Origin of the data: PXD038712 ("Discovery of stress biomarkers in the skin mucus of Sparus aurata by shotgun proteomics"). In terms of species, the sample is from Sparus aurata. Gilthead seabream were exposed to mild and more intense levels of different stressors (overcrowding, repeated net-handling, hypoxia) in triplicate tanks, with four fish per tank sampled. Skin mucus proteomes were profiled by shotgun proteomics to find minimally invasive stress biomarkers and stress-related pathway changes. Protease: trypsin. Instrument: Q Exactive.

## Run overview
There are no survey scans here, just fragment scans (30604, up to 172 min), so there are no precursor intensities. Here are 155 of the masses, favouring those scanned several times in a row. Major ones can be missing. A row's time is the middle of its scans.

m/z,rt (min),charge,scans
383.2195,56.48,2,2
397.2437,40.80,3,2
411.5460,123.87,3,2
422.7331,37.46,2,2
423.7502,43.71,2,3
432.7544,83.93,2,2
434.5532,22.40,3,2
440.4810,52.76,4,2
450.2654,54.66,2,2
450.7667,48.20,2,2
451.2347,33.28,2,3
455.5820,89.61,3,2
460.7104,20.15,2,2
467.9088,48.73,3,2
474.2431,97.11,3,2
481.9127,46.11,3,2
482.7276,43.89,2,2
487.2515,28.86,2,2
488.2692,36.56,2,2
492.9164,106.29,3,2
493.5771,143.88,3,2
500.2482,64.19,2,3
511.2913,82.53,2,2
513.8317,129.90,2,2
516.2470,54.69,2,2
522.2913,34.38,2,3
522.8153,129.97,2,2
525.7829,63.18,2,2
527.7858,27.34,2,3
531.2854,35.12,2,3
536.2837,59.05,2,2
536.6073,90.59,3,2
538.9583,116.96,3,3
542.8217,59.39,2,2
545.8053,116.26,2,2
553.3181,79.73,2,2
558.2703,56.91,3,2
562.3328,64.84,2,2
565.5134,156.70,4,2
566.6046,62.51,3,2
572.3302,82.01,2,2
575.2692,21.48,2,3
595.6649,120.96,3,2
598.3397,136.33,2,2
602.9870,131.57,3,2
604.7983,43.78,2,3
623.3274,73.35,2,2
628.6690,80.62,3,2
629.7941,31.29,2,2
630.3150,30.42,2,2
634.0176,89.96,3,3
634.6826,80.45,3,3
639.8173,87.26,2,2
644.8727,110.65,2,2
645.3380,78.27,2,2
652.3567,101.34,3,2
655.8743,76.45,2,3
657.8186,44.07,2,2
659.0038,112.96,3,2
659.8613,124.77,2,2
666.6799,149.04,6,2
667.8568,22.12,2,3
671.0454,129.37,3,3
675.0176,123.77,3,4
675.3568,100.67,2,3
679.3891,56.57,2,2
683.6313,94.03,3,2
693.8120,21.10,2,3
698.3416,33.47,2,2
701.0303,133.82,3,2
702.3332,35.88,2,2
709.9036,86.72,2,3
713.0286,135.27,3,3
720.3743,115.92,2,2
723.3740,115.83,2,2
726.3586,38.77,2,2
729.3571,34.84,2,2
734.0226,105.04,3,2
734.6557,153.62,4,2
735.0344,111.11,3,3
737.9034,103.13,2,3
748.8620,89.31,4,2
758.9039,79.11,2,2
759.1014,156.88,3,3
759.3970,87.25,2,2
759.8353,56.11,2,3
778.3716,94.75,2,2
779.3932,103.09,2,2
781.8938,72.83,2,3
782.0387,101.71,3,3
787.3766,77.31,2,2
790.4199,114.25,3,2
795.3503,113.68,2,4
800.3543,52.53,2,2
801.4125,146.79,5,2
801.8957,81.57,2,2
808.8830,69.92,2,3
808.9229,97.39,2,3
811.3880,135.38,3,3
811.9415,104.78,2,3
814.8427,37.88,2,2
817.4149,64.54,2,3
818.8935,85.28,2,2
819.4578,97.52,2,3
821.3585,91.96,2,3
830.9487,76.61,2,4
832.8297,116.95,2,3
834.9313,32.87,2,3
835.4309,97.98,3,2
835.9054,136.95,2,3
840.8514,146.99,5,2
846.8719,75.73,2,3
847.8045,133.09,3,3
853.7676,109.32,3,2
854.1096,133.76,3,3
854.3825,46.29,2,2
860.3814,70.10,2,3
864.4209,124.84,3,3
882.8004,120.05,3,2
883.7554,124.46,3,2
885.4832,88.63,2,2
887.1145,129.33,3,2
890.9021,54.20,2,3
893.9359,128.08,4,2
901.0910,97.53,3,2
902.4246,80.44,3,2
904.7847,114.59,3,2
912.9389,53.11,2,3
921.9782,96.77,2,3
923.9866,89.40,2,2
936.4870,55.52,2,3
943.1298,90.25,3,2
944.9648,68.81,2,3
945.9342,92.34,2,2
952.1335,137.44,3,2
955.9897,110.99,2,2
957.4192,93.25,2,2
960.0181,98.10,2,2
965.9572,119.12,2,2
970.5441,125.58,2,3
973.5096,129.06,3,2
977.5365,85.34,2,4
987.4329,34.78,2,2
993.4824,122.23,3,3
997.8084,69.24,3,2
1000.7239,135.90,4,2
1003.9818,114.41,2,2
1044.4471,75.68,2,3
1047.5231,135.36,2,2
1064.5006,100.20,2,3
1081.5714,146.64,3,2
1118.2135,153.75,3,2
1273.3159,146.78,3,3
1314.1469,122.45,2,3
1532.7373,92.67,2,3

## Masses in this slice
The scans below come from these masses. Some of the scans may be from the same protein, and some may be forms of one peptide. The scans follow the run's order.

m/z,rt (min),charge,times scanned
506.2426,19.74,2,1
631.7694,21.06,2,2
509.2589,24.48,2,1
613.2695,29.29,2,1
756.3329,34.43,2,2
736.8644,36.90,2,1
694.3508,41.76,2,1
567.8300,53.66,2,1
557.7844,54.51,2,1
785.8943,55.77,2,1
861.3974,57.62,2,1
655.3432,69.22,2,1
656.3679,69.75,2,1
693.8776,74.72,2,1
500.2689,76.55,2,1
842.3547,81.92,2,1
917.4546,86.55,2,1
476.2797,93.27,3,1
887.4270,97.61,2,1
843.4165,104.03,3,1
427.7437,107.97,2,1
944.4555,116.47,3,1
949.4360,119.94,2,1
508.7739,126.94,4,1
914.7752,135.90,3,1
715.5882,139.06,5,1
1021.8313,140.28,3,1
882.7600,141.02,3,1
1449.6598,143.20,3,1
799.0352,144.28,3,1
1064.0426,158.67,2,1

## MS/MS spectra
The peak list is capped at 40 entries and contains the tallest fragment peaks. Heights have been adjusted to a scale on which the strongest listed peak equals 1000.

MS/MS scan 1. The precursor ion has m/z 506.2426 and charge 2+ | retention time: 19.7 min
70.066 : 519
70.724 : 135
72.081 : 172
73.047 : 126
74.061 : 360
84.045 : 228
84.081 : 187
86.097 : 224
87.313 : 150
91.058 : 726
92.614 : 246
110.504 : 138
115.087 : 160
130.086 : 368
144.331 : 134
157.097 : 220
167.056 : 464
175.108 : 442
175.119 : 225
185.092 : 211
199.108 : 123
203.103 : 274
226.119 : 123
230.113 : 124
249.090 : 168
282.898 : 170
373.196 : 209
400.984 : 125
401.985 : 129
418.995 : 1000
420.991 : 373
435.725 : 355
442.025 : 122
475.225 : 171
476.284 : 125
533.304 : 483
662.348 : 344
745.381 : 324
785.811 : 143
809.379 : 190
Best hit: TTM(ox)EGTSLR (almost certain)
Protein: DNA replication licensing factor MCM6 (MCM6, A0A671TUN1)
Labelled peaks:
ion	m/z
a1+	74.06
immonium E-H2O	84.05
immonium L/I	86.10
a2+	175.11
y1+	175.12
b2-H2O+	185.09
b2+	203.10
y4+	476.28
y5+	533.30
y6+	662.35
y7-CH4SO+	745.38
y7+	809.38

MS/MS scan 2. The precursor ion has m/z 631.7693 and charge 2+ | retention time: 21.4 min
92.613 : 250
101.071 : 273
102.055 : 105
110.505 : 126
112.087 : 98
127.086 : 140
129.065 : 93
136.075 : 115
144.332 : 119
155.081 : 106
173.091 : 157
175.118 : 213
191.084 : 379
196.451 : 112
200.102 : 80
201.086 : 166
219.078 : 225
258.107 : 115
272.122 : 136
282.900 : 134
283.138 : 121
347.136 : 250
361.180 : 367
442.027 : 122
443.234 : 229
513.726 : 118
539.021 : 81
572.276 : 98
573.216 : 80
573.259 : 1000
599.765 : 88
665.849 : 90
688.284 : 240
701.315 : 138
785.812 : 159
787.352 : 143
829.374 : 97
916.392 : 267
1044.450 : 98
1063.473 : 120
Best hit: M(ox)AQEVDPDGER (almost certain)
Protein: Interferon-induced GTP-binding protein Mx (Mx3, C0L0J3)
Labelled peaks:
ion	m/z
immonium Q	101.07
immonium E	102.06
immonium R-NH3	112.09
b2-CH4SO+	155.08
y1+	175.12
a2+	191.08
int AQ	200.10
b2+	219.08
int QE	258.11
b3-CH4SO+	283.14
b3+	347.14
y3+	361.18
y9-H2O++	513.73
y5+	573.26
prec-CH4SO++	599.77
y6+	688.28
y7+	787.35
y8+	916.39
y9+	1044.45

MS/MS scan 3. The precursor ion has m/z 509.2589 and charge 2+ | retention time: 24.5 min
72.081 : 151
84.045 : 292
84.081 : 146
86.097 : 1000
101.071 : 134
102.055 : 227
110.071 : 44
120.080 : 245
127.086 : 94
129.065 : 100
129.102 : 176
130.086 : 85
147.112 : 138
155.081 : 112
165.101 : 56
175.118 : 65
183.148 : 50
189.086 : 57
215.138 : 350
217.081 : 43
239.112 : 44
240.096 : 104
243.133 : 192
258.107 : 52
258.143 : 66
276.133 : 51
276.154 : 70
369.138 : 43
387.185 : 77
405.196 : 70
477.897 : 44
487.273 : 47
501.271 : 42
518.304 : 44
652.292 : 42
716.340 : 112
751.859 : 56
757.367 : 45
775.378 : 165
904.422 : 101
Best hit: LEEQIEEK (almost certain)
Protein: a variant or close relative of Interferon-induced GTP-binding protein Mx (Mx3, C0L0J3)
Labelled peaks:
ion	m/z
immonium E-H2O	84.05
immonium K-NH3	84.08
immonium L/I	86.10
immonium Q	101.07
immonium E	102.06
y1-H2O+	129.10
y1-NH3+	130.09
y1+	147.11
a2+	215.14
int EQ-H2O	240.10
b2+	243.13
int EQ	258.11
y2-H2O+	258.14
y2+	276.15
y3-H2O+	387.19
y3+	405.20
y6-H2O+	757.37
y6+	775.38
y7+	904.42

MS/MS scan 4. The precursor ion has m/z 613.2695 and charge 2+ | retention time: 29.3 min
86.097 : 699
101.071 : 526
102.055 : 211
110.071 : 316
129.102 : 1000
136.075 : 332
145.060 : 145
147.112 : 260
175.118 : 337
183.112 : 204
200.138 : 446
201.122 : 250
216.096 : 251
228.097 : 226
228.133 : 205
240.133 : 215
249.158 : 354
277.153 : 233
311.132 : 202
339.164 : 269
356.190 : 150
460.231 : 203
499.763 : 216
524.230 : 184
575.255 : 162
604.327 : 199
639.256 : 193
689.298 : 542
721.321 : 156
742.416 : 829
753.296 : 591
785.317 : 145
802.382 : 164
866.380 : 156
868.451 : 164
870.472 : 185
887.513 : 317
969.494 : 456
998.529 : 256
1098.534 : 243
Best hit: GSTNINDAM(ox)MR (about even); alternatively GSTNINDAMM(ox)R (about even)
The fragments leave the site open.
Protein: Inter-alpha-trypsin inhibitor heavy chain H3 (ITIH3, A0A671VC43)
Labelled peaks (first sequence):
ion	m/z
immonium L/I	86.10
b2+	145.06
y1+	175.12
b3-H2O+	228.10
y4-CH4SO+	460.23
y4+	524.23
y5-CH4SO+	575.26
y5+	639.26
y6-CH4SO+	689.30
y6+	753.30
y7-CH4SO+	802.38
y7+	866.38

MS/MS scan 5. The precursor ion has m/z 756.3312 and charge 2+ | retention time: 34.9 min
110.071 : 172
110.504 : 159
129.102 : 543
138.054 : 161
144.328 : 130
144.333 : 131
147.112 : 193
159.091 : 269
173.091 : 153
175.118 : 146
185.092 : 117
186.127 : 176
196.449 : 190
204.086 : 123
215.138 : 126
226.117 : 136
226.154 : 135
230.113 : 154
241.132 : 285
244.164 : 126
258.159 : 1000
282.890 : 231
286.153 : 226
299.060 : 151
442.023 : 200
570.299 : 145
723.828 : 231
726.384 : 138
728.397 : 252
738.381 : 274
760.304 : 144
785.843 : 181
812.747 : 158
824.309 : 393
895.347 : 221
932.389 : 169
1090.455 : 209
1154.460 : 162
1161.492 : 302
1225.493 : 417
Best hit: unknown

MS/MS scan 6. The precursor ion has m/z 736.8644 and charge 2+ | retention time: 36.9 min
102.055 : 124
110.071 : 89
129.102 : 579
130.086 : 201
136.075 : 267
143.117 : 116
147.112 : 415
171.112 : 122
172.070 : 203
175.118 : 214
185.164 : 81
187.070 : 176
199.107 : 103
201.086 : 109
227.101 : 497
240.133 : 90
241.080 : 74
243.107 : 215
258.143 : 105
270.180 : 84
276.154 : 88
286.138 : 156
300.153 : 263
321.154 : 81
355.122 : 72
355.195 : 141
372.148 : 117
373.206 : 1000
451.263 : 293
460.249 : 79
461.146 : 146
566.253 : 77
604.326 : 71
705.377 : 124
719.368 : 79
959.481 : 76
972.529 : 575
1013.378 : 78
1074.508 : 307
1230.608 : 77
Best hit: NGAEEPAVTATVGEK (almost certain)
Protein: tRNA (guanine(26)-N(2))-dimethyltransferase (TRMT1, A0A671TKZ8)
Labelled peaks:
ion	m/z
immonium E	102.06
y1-H2O+	129.10
y1-NH3+	130.09
y1+	147.11
b2+	172.07
b3+	243.11
y2-H2O+	258.14
y2+	276.15
int VGE	286.14
b4-NH3+	355.12
b4+	372.15
int VTAT	373.21
y6+	604.33
y7+	705.38
y10+	972.53
y12+	1230.61

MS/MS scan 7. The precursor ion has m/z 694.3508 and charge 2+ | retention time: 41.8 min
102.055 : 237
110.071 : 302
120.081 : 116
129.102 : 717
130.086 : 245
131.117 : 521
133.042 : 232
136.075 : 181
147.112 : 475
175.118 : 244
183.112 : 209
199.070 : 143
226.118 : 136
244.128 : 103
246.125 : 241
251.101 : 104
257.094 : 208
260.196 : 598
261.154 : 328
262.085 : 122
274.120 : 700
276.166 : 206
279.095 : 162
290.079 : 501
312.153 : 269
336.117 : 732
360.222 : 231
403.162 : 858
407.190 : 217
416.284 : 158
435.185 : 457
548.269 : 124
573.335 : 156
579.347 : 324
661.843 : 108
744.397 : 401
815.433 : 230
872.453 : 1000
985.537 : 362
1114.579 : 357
Best hit: IC(cam)ELGAGNGGVVNK (almost certain)
Protein: Dual specificity mitogen-activated protein kinase kinase 2 (MAP2K2, A0A671WQD6)
Labelled peaks:
ion	m/z
immonium E	102.06
y1-H2O+	129.10
y1-NH3+	130.09
immonium C(cam)	133.04
y1+	147.11
y2-NH3+	244.13
a2+	246.13
y2+	261.15
int C(cam)E-CO	262.09
b2+	274.12
int C(cam)E	290.08
y3+	360.22
b3+	403.16
y6+	573.34
y8+	744.40
y9+	815.43
y10+	872.45
y11+	985.54
y12+	1114.58

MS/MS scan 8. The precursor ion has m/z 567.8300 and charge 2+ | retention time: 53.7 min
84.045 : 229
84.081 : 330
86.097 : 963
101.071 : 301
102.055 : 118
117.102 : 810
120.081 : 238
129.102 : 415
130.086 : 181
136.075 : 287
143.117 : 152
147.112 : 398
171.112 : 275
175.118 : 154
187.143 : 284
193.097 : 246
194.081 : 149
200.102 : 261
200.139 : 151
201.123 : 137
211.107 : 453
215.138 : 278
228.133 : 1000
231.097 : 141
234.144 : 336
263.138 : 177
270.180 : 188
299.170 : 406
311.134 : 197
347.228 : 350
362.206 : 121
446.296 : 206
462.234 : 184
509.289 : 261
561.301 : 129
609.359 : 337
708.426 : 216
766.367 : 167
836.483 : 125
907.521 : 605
Best hit: VQAQVYVLSK (almost certain)
Protein: Elongation factor Tu (TUFM, A0A671VS84)
Labelled peaks:
ion	m/z
immonium Q-NH3	84.05
immonium K-NH3	84.08
immonium L/I	86.10
immonium Q	101.07
y1-H2O+	129.10
y1-NH3+	130.09
immonium Y	136.08
y1+	147.11
int QA	200.10
a2+	200.14
int LS	201.12
b2-NH3+	211.11
b2+	228.13
y2+	234.14
int VY	263.14
b3+	299.17
y3+	347.23
int VYV	362.21
y4+	446.30
int AQVY	462.23
y9-H2O++	509.29
y5+	609.36
y6+	708.43
y7+	836.48
y8+	907.52

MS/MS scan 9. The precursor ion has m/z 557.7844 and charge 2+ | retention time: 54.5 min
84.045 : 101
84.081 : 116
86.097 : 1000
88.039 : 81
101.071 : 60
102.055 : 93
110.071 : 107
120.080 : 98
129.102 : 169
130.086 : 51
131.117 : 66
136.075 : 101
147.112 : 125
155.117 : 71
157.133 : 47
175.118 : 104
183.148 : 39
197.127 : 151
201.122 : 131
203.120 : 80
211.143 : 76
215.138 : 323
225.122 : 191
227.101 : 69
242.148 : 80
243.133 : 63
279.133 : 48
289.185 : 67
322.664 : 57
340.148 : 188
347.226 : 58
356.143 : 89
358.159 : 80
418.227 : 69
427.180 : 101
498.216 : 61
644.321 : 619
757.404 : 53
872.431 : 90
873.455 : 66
Best hit: ELDIPEEAAK (almost certain)
Protein: peptidyl-tRNA hydrolase (si:dkey-19e4.5, A0A671TMR3)
Labelled peaks:
ion	m/z
immonium E-H2O	84.05
immonium K-NH3	84.08
immonium L/I	86.10
immonium D	88.04
a1+	102.06
y1-H2O+	129.10
y1-NH3+	130.09
y1+	147.11
int IP-CO	183.15
y2-NH3+	201.12
int IP	211.14
a2+	215.14
b2-H2O+	225.12
int PE	227.10
b2+	243.13
y3+	289.19
y6++	322.66
b3-H2O+	340.15
int PEE	356.14
b3+	358.16
y4+	418.23
int PEEA	427.18
int PEEAA	498.22
y6+	644.32
y7+	757.40
y8+	872.43

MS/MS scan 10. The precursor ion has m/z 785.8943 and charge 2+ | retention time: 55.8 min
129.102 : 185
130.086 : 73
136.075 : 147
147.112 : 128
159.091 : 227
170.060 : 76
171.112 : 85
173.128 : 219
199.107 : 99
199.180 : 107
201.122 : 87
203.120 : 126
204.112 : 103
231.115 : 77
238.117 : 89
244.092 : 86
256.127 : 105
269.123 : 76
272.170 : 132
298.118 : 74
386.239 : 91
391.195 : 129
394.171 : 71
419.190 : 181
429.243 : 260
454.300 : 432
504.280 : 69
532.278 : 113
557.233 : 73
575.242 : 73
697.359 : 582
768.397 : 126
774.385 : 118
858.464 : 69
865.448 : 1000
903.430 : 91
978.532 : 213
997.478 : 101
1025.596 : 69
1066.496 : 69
Best hit: SSPTGYLPAPGNPNAK (highly likely)
Protein: Integrin beta (ITGB4, A0A671XA95)
Labelled peaks:
ion	m/z
y1-H2O+	129.10
y1-NH3+	130.09
immonium Y	136.08
y1+	147.11
int PT-CO	171.11
int PT	199.11
y2-NH3+	201.12
int PTG-H2O	238.12
int PTG	256.13
int PGN	269.12
int PTGY	419.19
y4+	429.24
int PTGYL	532.28
b6-H2O+	575.24
y7+	697.36
y8+	768.40
y9+	865.45
y10+	978.53

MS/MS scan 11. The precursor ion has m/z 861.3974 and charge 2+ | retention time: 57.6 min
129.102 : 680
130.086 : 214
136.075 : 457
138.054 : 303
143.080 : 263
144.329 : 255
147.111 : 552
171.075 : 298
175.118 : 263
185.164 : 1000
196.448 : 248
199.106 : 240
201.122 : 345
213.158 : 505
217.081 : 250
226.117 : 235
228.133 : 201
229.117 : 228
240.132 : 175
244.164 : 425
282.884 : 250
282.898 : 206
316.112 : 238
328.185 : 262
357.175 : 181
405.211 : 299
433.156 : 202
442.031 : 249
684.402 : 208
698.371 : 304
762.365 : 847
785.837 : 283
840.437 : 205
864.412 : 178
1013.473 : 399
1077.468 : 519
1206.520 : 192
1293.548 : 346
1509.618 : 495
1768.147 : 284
Best hit: IVDTSEGEEPEEM(ox)LK (highly likely)
Protein: Macrophage-capping protein (CAPG, A0A671VU84)
Labelled peaks:
ion	m/z
y1-H2O+	129.10
y1-NH3+	130.09
y1+	147.11
a2+	185.16
b2+	213.16
int EGE	316.11
b3+	328.19
int DTSE	433.16
y6-CH4SO+	698.37
y6+	762.37
y9-CH4SO+	1013.47
y9+	1077.47
y10+	1206.52
y11+	1293.55
y13+	1509.62

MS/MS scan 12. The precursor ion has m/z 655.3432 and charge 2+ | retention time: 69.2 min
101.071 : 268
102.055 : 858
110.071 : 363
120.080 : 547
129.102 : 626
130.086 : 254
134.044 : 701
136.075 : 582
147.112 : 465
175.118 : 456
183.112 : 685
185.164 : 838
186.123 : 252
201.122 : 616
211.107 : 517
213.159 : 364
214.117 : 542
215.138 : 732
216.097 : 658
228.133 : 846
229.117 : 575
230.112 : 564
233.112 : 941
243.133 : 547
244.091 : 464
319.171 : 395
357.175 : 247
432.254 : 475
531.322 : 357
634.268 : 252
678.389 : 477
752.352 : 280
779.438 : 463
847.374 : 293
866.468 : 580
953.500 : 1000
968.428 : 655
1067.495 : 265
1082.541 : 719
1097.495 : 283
Best hit: LNESSTFVLGSR (almost certain)
Protein: Deoxynucleotidyltransferase terminal-interacting protein 1 (DNTTIP1, A0A671V3W7)
Labelled peaks:
ion	m/z
immonium E	102.06
immonium F	120.08
y1+	175.12
b2-NH3+	211.11
b2+	228.13
y3+	319.17
b3+	357.18
y4+	432.25
y5+	531.32
y6+	678.39
y7+	779.44
y8+	866.47
y9+	953.50
y10+	1082.54

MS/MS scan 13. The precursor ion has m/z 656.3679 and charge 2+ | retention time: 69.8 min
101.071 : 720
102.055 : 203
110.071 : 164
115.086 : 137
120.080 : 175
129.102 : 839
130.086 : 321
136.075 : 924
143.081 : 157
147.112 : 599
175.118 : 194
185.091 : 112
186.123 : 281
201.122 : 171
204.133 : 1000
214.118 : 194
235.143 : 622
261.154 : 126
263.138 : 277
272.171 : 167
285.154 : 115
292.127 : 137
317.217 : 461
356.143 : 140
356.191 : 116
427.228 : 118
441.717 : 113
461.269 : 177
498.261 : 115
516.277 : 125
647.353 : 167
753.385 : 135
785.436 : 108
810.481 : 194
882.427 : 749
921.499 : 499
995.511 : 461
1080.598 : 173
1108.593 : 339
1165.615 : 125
Best hit: EAGRIPEEILGK (almost certain)
Protein: Dual specificity mitogen-activated protein kinase kinase 2 (MAP2K2, A0A671WQD6)
Labelled peaks:
ion	m/z
a1+	102.06
y1-H2O+	129.10
y1-NH3+	130.09
y1+	147.11
y2-H2O+	186.12
y2+	204.13
y3+	317.22
int PEE	356.14
b8++	441.72
b9++	498.26
prec-H2O++	647.35
b7+	753.39
y7+	785.44
b8+	882.43
b9+	995.51
a10+	1080.60
b10+	1108.59
b11+	1165.62

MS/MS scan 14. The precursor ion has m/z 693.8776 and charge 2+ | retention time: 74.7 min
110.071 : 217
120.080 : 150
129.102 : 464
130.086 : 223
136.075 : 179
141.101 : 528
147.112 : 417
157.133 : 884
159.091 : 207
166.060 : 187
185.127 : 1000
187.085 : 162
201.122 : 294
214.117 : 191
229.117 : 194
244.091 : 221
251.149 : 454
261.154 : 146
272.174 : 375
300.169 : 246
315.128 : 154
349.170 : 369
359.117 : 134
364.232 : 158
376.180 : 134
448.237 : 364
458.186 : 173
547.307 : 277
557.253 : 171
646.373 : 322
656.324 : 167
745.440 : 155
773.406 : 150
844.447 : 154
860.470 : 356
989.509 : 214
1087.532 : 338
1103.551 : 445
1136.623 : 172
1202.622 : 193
Best hit: ALVNEDVVVVSDK (almost certain)
Protein: Poly [ADP-ribose] polymerase (parp14rs1, A0A671VZ19)
Labelled peaks:
ion	m/z
y1-H2O+	129.10
y1-NH3+	130.09
y1+	147.11
a2+	157.13
b2+	185.13
int VN	214.12
int NE	244.09
y3+	349.17
int NED	359.12
y4+	448.24
int VNED	458.19
y5+	547.31
y6+	646.37
y7+	745.44
y8+	860.47
y9+	989.51
y10+	1103.55
y11+	1202.62
Likely also present: LWNEAVQAVDNK (2+), giving y2+ 261.15, b2+ 300.17, y3+ 376.18, y7+ 773.41, y8+ 844.45, y10+ 1087.53

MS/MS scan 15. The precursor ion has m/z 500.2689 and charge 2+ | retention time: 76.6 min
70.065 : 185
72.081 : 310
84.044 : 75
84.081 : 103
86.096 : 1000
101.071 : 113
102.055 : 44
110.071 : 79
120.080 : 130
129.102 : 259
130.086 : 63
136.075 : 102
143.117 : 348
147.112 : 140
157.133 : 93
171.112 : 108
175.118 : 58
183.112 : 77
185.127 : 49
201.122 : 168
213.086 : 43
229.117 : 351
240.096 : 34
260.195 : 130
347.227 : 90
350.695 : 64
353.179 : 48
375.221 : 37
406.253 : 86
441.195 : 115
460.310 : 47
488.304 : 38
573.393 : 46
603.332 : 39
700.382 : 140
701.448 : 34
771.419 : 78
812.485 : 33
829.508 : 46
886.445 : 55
Best hit: DIPADILDK (less likely); alternatively DPLADLDLK (less likely); alternatively DIAPDILDK (less likely); alternatively IEGPEVDLK (less likely)
Protein: inositol-phosphate phosphatase (bpnt2, A0A671W1L5), if the peptide is right
Labelled peaks (first sequence):
ion	m/z
immonium P	70.07
immonium K-NH3	84.08
immonium L/I	86.10
y1-H2O+	129.10
y1-NH3+	130.09
y1+	147.11
a2+	201.12
b2+	229.12
y3+	375.22
y4+	488.30
y5+	603.33
y7+	771.42
Likely also present: AVQQLLSLK (2+), giving b2+ 171.11, y2+ 260.20, y3+ 347.23, y4+ 460.31, y5+ 573.39, y6+ 701.45, y7+ 829.51

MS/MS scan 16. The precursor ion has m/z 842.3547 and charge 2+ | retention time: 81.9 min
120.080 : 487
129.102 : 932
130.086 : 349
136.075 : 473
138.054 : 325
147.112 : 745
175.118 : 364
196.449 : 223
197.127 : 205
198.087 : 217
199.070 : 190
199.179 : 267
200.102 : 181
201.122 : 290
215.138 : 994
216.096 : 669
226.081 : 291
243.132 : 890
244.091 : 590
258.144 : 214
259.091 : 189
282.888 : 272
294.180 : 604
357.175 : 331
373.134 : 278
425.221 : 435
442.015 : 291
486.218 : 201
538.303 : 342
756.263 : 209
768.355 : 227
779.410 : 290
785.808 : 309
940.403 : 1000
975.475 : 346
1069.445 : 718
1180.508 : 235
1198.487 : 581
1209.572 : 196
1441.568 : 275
Best hit: LENEEEGDDDLMFK (almost certain)
Protein: peptidyl-tRNA hydrolase (si:dkey-19e4.5, A0A671TMR3)
Labelled peaks:
ion	m/z
immonium F	120.08
y1-H2O+	129.10
y1-NH3+	130.09
y1+	147.11
a2+	215.14
int EN-CO	216.10
int EN-H2O	226.08
b2+	243.13
int EN	244.09
int EE	259.09
y2+	294.18
b3+	357.18
int ENE	373.13
y3+	425.22
b4+	486.22
y4+	538.30
y6+	768.36
y13++	785.81
y8+	940.40
y9+	1069.45
y10+	1198.49
y12+	1441.57

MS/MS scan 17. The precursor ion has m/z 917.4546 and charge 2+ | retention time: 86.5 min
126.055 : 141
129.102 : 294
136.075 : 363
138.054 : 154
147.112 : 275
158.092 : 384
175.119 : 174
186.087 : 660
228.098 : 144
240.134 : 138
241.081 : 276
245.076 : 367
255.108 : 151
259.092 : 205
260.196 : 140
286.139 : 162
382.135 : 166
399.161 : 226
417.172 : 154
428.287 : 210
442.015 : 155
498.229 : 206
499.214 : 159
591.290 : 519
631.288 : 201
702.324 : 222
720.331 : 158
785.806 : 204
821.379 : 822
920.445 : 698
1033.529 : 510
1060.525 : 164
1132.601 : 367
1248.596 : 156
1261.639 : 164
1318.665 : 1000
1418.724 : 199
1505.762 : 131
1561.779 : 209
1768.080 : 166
Best hit: NASGSVGEVIVTEGC(cam)NLK (almost certain)
Protein: Poly [ADP-ribose] polymerase (parp14rs1, A0A671VZ19)
Labelled peaks:
ion	m/z
y1-H2O+	129.10
y1+	147.11
a2+	158.09
b2+	186.09
b3-H2O+	255.11
y2+	260.20
int VGE	286.14
b5-H2O+	399.16
b5+	417.17
b6-H2O+	498.23
b6-NH3+	499.21
y5+	591.29
y6-H2O+	702.32
y6+	720.33
y7+	821.38
y8+	920.45
y9+	1033.53
y10+	1132.60
y11+	1261.64
y12+	1318.67
y15+	1561.78

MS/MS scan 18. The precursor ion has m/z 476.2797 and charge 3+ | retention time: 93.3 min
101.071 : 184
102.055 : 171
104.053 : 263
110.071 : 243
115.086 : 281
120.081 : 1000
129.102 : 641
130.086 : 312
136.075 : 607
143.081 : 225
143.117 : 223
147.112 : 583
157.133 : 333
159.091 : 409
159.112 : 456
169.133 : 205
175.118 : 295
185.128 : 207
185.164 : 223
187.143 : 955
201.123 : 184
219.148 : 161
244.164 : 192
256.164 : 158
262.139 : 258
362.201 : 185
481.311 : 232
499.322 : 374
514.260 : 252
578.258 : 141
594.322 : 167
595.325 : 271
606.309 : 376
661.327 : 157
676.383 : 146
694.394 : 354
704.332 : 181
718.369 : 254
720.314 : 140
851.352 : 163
Best hit: KLGLSPLNELSQK (highly likely)
Protein: Tpd52 like 2b (TPD52L2, A0A671Z1E7)
Labelled peaks:
ion	m/z
immonium Q	101.07
immonium E	102.06
y1-H2O+	129.10
y1-NH3+	130.09
y1+	147.11
y3+	362.20
b5-H2O+	481.31
b5+	499.32
y6+	718.37

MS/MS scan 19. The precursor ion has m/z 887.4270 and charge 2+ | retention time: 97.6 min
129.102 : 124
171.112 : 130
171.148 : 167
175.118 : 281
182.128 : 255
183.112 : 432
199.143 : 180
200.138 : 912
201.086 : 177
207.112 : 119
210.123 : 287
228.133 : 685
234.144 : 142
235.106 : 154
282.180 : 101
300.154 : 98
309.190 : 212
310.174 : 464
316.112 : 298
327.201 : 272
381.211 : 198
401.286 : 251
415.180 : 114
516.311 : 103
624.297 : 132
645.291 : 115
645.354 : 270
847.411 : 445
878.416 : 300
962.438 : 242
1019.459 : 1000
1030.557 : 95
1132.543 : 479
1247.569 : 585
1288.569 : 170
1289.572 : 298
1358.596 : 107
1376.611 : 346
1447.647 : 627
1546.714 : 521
Best hit: QVVAEDLGDSDEDLLR (almost certain)
Protein: Poly [ADP-ribose] polymerase (parp14rs1, A0A671VZ19)
Labelled peaks:
ion	m/z
int VA	171.11
int VV-CO	171.15
y1+	175.12
int VV	199.14
a2+	200.14
int AE	201.09
b2-H2O+	210.12
b2+	228.13
int VAE	300.15
b3-H2O+	309.19
b3-NH3+	310.17
int AED	316.11
b3+	327.20
b4-NH3+	381.21
y3+	401.29
int VAED	415.18
y4+	516.31
y5+	645.35
y7+	847.41
prec-H2O++	878.42
y8+	962.44
y9+	1019.46
y10+	1132.54
y11+	1247.57
y12-H2O+	1358.60
y12+	1376.61
y13+	1447.65
y14+	1546.71

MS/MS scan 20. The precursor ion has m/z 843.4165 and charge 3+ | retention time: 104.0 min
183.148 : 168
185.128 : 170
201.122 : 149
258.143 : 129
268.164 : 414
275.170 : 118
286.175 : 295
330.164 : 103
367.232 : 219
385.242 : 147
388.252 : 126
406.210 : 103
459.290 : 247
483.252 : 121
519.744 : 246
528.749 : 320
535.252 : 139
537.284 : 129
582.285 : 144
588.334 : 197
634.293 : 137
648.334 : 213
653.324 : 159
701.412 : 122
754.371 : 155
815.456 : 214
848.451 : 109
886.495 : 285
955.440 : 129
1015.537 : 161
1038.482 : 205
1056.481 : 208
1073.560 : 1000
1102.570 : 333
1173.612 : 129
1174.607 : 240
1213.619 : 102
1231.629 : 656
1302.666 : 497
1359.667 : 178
Best hit: PIGEGQATSNTIDAASEANLEALQK (almost certain)
Protein: Dual specificity mitogen-activated protein kinase kinase 2 (MAP2K2, A0A671WQD6)
Labelled peaks:
ion	m/z
a2+	183.15
int AL	185.13
y2-NH3+	258.14
b3+	268.16
y2+	275.17
int TID	330.16
y3+	388.25
y4+	459.29
b6+	582.29
y5+	588.33
b7+	653.32
y6+	701.41
b8+	754.37
y7+	815.46
y8+	886.50
b10+	955.44
y9+	1015.54
b11-H2O+	1038.48
b11+	1056.48
y10+	1102.57
y11+	1173.61
y13+	1359.67

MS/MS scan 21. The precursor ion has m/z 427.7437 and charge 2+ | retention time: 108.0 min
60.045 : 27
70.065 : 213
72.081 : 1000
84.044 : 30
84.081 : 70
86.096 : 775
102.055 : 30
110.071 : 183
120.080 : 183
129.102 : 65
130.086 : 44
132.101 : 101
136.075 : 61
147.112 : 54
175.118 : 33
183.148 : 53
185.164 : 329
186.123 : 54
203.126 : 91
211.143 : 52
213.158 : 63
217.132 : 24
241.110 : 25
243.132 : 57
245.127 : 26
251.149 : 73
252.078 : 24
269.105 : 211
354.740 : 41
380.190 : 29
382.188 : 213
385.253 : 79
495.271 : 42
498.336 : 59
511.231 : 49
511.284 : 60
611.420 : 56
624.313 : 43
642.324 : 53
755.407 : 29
Best hit: VLMHLEL (almost certain)
Protein: Anterior gradient 1 (agr1, A0A671VTW1)
Labelled peaks:
ion	m/z
immonium V	72.08
immonium E-H2O	84.04
immonium L/I	86.10
immonium E	102.06
immonium H	110.07
y1+	132.10
a2+	185.16
b2+	213.16
int MH-CO	241.11
y2-H2O+	243.13
int HL	251.15
int MH	269.11
int HLE	380.19
int LMH	382.19
int LMHL	495.27
int MHLE	511.23
y4+	511.28
y5-H2O+	624.31
y5+	642.32
y6+	755.41

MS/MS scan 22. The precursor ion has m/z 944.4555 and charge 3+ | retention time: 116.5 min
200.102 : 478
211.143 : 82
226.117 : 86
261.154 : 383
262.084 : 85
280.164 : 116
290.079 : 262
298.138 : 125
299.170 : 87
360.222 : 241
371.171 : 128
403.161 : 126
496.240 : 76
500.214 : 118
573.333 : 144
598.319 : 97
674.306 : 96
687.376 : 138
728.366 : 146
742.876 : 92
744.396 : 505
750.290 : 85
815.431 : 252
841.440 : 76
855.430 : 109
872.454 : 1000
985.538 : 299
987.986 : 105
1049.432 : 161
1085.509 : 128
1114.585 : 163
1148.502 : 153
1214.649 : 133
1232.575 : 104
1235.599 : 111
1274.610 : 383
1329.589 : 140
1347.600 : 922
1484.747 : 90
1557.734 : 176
Compared with scan 7, this peptide measures about 1443.66 Da heavier. The peaks in common include scan 7's y2+, y3+, y6+, y8+, y9+, y10+, y11+ and y12+.
Best hit: AQVGELKDEDFDPIC(cam)ELGAGNGGVVNK (almost certain)
Protein: Dual specificity mitogen-activated protein kinase kinase 2 (MAP2K2, A0A671WQD6)
Labelled peaks:
ion	m/z
b2+	200.10
int PI	211.14
y2+	261.15
int C(cam)E-CO	262.08
int C(cam)E	290.08
b3+	299.17
y3+	360.22
int PIC(cam)	371.17
int IC(cam)E	403.16
int PIC(cam)E	500.21
y6+	573.33
b6+	598.32
b12++	674.31
y7+	687.38
y15++	742.88
y8+	744.40
y9+	815.43
b8+	841.44
y10-NH3+	855.43
y10+	872.45
y11+	985.54
b10+	1085.51
y12+	1114.59
b11+	1232.58
y13+	1274.61
b12-H2O+	1329.59
b12+	1347.60
y15+	1484.75
b14+	1557.73

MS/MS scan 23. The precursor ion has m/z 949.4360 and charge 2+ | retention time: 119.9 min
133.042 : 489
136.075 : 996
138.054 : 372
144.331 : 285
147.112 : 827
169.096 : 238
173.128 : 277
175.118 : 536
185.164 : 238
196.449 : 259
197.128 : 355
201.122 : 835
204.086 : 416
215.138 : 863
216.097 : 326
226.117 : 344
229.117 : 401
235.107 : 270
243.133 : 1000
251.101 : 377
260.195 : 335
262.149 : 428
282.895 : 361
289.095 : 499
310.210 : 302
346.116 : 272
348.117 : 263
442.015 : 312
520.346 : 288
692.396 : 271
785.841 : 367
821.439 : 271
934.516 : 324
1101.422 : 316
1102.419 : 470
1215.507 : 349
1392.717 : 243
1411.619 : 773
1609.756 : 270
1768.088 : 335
Best hit: C(cam)QGC(cam)DETIIEGDFIIK (almost certain)
Protein: Inter-alpha-trypsin inhibitor heavy chain H3 (ITIH3, A0A671VC43)
Labelled peaks:
ion	m/z
a1+	133.04
y1+	147.11
y2+	260.20
b2+	289.10
b3+	346.12
y4+	520.35
y6+	692.40
y7+	821.44
y8+	934.52
y12+	1392.72
y14+	1609.76

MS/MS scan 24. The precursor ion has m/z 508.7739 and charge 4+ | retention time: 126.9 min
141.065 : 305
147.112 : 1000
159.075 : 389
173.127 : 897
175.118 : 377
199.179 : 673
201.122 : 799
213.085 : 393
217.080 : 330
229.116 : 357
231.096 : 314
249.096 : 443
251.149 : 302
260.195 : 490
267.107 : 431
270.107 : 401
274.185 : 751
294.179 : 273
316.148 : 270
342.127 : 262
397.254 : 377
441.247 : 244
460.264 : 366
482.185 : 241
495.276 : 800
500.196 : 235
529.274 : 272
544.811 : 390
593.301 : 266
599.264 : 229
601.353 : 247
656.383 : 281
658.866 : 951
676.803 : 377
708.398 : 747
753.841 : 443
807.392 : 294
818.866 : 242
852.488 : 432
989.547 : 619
Best hit: GTEETVVDIVHNEVIHLK (almost certain)
Protein: Interferon-induced GTP-binding protein Mx (Mx3, C0L0J3)
Labelled peaks:
ion	m/z
b2-H2O+	141.07
y1+	147.11
b2+	159.08
int TV-CO	173.13
int TV	201.12
int TE-H2O	213.09
int DI	229.12
int TE	231.10
int IH	251.15
y2+	260.20
b3-H2O+	270.11
y3+	397.25
y8++	495.28
b5-H2O+	500.20
y9++	544.81
b6-H2O+	599.26
y10++	601.35
y11++	658.87
y12++	708.40
y7+	852.49
y8+	989.55

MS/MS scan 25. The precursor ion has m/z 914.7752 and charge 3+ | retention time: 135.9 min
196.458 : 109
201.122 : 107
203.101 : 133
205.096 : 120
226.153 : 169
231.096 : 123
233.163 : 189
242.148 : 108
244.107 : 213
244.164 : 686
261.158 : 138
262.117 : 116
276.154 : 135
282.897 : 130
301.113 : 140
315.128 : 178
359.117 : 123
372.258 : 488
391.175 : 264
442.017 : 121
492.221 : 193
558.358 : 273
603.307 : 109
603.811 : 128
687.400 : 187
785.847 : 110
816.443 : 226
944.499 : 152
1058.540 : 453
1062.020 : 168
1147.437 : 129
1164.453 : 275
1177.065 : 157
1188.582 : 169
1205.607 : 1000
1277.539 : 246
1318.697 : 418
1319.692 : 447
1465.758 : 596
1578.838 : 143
Best hit: FGWTENDEGQIFIFNQEESVKPK (almost certain)
Protein: Eukaryotic translation initiation factor 3 subunit K (EIF3K, A0A671WES7)
Labelled peaks:
ion	m/z
int TE-CO	203.10
b2+	205.10
y2-H2O+	226.15
int TE	231.10
int IF-CO	233.16
int QI	242.15
int GW	244.11
y2+	244.16
int IF	261.16
int FN	262.12
int EGQ	315.13
int END	359.12
y3+	372.26
b3+	391.18
b4+	492.22
y5+	558.36
y10++	603.31
y10++ M+1	603.81
y6+	687.40
y7+	816.44
y8+	944.50
y9+	1058.54
b10+	1164.45
y10-NH3+	1188.58
y10+	1205.61
b11+	1277.54
y11+	1318.70
y11+ M+1	1319.69
y12+	1465.76
y13+	1578.84

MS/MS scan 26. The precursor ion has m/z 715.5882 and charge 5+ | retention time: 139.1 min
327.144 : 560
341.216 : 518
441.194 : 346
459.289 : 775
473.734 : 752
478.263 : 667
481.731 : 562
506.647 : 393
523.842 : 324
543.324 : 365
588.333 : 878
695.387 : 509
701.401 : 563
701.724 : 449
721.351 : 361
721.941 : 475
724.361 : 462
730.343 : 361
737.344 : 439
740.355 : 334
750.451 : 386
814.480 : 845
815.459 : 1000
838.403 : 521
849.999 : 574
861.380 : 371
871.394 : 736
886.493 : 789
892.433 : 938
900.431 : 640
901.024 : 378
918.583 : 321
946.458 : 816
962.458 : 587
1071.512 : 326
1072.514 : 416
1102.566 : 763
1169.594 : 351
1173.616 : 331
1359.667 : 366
Compared with scan 20, this peptide measures about 1045.68 Da heavier. Shared peaks include that scan's y4+, y5+, y7+, y8+, y10+ and y13+.
Best hit: KRPVPLNIKPIGEGQATSNTIDAASEANLEALQK (highly likely)
Protein: Dual specificity mitogen-activated protein kinase kinase 2 (MAP2K2, A0A671WQD6)
Labelled peaks:
ion	m/z
int LNI	341.22
y4+	459.29
b9++	523.84
b15+++	543.32
y5+	588.33
b13++	721.94
b14++	750.45
b15++	814.48
y7+	815.46
b16++	850.00
y8+	886.49
b8+	918.58
y10+	1102.57
y13+	1359.67

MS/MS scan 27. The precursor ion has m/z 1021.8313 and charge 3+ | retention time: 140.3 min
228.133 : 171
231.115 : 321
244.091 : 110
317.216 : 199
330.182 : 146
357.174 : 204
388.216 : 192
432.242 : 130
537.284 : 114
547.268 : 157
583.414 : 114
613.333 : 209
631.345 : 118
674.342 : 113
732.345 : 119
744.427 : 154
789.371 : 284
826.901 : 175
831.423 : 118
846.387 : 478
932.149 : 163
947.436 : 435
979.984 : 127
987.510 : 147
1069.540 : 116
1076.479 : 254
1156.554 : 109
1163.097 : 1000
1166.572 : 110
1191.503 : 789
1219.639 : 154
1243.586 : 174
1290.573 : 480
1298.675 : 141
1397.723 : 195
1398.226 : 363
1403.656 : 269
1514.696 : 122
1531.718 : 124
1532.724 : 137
Best hit: MVVTSLLNETGC(cam)QVQLVDETGGGQDDLGK (highly likely)
Protein: Poly [ADP-ribose] polymerase (parp14rs1, A0A671VZ19)
Labelled peaks:
ion	m/z
int LN	228.13
b2+	231.12
int NE	244.09
y3+	317.22
b3+	330.18
int LNE	357.17
y4+	432.24
y5+	547.27
b6-H2O+	613.33
b6+	631.35
y7+	732.35
b7+	744.43
y8+	789.37
y9+	846.39
y10+	947.44
b9+	987.51
y11+	1076.48
y12+	1191.50
y13+	1290.57
y14+	1403.66
y15-NH3+	1514.70
y15+	1531.72
b14+	1532.72

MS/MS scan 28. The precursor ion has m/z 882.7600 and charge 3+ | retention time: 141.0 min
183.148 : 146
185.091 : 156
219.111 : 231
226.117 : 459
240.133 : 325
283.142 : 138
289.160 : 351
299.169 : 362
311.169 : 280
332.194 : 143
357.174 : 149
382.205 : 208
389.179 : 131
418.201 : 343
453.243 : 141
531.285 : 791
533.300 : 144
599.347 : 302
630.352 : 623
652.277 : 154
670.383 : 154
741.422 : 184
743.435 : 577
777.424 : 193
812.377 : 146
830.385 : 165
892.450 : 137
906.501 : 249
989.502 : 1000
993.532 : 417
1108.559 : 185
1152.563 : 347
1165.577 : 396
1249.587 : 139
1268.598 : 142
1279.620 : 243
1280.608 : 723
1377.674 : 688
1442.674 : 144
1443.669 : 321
Best hit: AVQLDSSEVGAFYNGDSYLVLENR (almost certain)
Protein: Macrophage-capping protein (CAPG, A0A671VU84)
Labelled peaks:
ion	m/z
int AF	219.11
y2+	289.16
b3+	299.17
int QLD	357.17
y3+	418.20
y4+	531.29
y5+	630.35
y6+	743.44
b8-H2O+	812.38
b8+	830.39
y7+	906.50
y8+	993.53
y9+	1108.56
y10+	1165.58
y11+	1279.62
y12+	1442.67

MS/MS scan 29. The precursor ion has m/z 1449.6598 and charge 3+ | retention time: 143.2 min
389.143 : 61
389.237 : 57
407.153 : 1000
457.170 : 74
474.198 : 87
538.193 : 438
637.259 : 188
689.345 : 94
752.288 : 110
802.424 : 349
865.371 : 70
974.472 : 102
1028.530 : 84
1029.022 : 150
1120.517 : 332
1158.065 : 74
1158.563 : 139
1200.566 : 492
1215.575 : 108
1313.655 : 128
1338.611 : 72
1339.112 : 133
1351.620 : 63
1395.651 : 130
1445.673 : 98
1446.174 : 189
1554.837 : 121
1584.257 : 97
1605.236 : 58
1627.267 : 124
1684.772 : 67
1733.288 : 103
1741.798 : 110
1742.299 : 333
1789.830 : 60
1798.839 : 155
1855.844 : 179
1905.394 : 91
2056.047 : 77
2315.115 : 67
Best hit: DYQMVDINDSYLTLMDDSGDTREDLKLPEGDLGQDIEK (almost certain)
Protein: Eukaryotic translation initiation factor 5A (eif5a2, A0A671YTM4)
Labelled peaks:
ion	m/z
b3-H2O+	389.14
y3+	389.24
b3+	407.15
int QMVD	474.20
b4+	538.19
b5+	637.26
y6+	689.35
b6+	752.29
y7+	802.42
b7+	865.37
y9+	974.47
y18++	1028.53
y21++	1158.07
y21++ M+1	1158.56
y11+	1200.57
y22++	1215.58
y12+	1313.66
y24++	1338.61
y24++ M+1	1339.11
y26++	1445.67
y26++ M+1	1446.17
y14+	1554.84
y29++	1627.27
y30++	1684.77
y31-NH3++	1733.29
y31++	1741.80
y31++ M+1	1742.30
y32-NH3++	1789.83
y33++	1855.84
y34++	1905.39
y18+	2056.05
y21+	2315.12

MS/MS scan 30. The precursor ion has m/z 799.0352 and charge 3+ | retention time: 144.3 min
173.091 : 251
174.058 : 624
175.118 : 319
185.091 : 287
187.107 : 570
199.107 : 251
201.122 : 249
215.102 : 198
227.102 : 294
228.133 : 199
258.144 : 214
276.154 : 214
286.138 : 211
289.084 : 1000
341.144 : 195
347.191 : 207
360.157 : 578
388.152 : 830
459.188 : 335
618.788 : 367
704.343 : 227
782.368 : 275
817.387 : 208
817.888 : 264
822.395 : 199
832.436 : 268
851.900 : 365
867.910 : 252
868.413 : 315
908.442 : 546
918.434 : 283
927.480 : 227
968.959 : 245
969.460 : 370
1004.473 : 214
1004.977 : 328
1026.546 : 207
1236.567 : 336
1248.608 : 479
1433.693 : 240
Best hit: (ac)-MDVATTTAENAGEMVKDELAEK (almost certain)
Protein: DNA replication licensing factor MCM6 (MCM6, A0A671TUN1)
Labelled peaks:
ion	m/z
int AT	173.09
b1+	174.06
int DV-CO	187.11
int DV	215.10
y2-H2O+	258.14
y2+	276.15
int DVA	286.14
b2+	289.08
y3+	347.19
a3+	360.16
b3+	388.15
b4+	459.19
y6+	704.34
y15++	817.39
y15++ M+1	817.89
y7+	832.44
y16++	867.91
y16++ M+1	868.41
y17++	918.43
y18++	968.96
y18++ M+1	969.46
y19++	1004.47
y19++ M+1	1004.98
y11+	1248.61
y13+	1433.69

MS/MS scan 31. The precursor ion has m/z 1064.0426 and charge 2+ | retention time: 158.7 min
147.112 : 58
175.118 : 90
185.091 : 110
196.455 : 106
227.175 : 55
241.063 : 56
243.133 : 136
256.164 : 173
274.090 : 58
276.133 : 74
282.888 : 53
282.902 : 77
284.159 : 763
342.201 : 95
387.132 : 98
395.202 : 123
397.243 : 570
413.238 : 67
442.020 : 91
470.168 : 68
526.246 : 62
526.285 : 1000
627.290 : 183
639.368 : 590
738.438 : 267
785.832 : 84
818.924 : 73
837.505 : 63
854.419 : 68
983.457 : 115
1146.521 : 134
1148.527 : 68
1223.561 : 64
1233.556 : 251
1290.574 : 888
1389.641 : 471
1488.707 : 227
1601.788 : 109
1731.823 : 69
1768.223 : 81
Best hit: (ac)-AAVLELVVGSYEQVTMGYR (almost certain)
Protein: PAK1 interacting protein 1 (PAK1IP1, A0A671VCY0)
Labelled peaks:
ion	m/z
y1+	175.12
b2+	185.09
int LE	243.13
a3+	256.16
b3+	284.16
int VLE	342.20
y3+	395.20
b4+	397.24
int AVLE	413.24
y4+	526.25
b5+	526.29
y5+	627.29
b6+	639.37
b7+	738.44
b8+	837.51
y7+	854.42
y8+	983.46
y9+	1146.52
y10+	1233.56
y11+	1290.57
y12+	1389.64
y13+	1488.71
y14+	1601.79

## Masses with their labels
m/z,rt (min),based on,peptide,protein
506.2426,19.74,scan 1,TTM(ox)EGTSLR,MCM6
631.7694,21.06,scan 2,M(ox)AQEVDPDGER,Mx3
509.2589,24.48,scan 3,LEEQIEEK,a variant or close relative of Mx3
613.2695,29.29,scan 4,GSTNINDAM(ox)MR (site uncertain),ITIH3
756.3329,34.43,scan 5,unassigned,-
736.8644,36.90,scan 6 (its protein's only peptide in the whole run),NGAEEPAVTATVGEK,TRMT1 (rests on one peptide)
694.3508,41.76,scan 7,IC(cam)ELGAGNGGVVNK,MAP2K2
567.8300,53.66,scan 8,VQAQVYVLSK,TUFM
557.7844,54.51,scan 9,ELDIPEEAAK,si:dkey-19e4.5
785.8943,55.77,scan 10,SSPTGYLPAPGNPNAK,ITGB4
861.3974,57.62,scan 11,IVDTSEGEEPEEM(ox)LK,CAPG
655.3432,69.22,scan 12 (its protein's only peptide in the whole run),LNESSTFVLGSR,DNTTIP1 (rests on one peptide)
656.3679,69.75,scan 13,EAGRIPEEILGK,MAP2K2
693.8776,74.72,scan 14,ALVNEDVVVVSDK,parp14rs1
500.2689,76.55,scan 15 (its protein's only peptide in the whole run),DIPADILDK (only a guess),"bpnt2, if the peptide is right (rests on one peptide)"
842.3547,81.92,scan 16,LENEEEGDDDLMFK,si:dkey-19e4.5
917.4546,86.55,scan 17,NASGSVGEVIVTEGC(cam)NLK,parp14rs1
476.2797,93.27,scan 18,KLGLSPLNELSQK,TPD52L2
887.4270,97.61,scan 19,QVVAEDLGDSDEDLLR,parp14rs1
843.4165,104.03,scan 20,PIGEGQATSNTIDAASEANLEALQK,MAP2K2
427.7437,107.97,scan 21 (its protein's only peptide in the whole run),VLMHLEL,agr1 (rests on one peptide)
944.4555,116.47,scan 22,AQVGELKDEDFDPIC(cam)ELGAGNGGVVNK,MAP2K2
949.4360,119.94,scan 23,C(cam)QGC(cam)DETIIEGDFIIK,ITIH3
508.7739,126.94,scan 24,GTEETVVDIVHNEVIHLK,Mx3
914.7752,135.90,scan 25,FGWTENDEGQIFIFNQEESVKPK,EIF3K
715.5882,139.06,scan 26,KRPVPLNIKPIGEGQATSNTIDAASEANLEALQK,MAP2K2
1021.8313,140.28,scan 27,MVVTSLLNETGC(cam)QVQLVDETGGGQDDLGK,parp14rs1
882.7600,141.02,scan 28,AVQLDSSEVGAFYNGDSYLVLENR,CAPG
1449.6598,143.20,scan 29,DYQMVDINDSYLTLMDDSGDTREDLKLPEGDLGQDIEK,eif5a2
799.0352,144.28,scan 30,(ac)-MDVATTTAENAGEMVKDELAEK,MCM6
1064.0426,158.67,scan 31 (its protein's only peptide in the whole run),(ac)-AAVLELVVGSYEQVTMGYR,PAK1IP1 (rests on one peptide)

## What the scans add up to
- Scans 1 and 30: 2 peptides of DNA replication licensing factor MCM6 (MCM6, A0A671TUN1). These scans cover residues 5-26 and 381-389 of its 874 residues.
- Scans 2, 3 and 24: 3 peptides of Interferon-induced GTP-binding protein Mx (Mx3, C0L0J3) or of its close relatives.
- Scans 4 and 23: 2 peptides of Inter-alpha-trypsin inhibitor heavy chain H3 (ITIH3, A0A671VC43). These scans cover residues 249-264 and 372-382 of its 886 residues.
- Scans 7, 13, 20, 22 and 26: 5 peptides of Dual specificity mitogen-activated protein kinase kinase 2 (MAP2K2, A0A671WQD6). These scans cover residues 5-38, 61-87 and 160-171 of its 406 residues.
- Scans 9 and 16: 2 peptides of peptidyl-tRNA hydrolase (si:dkey-19e4.5, A0A671TMR3). These scans cover residues 29-38 and 60-73 of its 187 residues.
- Scans 11 and 28: 2 peptides of Macrophage-capping protein (CAPG, A0A671VU84). These scans cover residues 47-70 and 222-236 of its 361 residues.
- Scans 14, 17, 19 and 27: 4 peptides of Poly [ADP-ribose] polymerase (parp14rs1, A0A671VZ19). These scans cover residues 219-234, 406-418, 741-769 and 1046-1063 of its 1783 residues.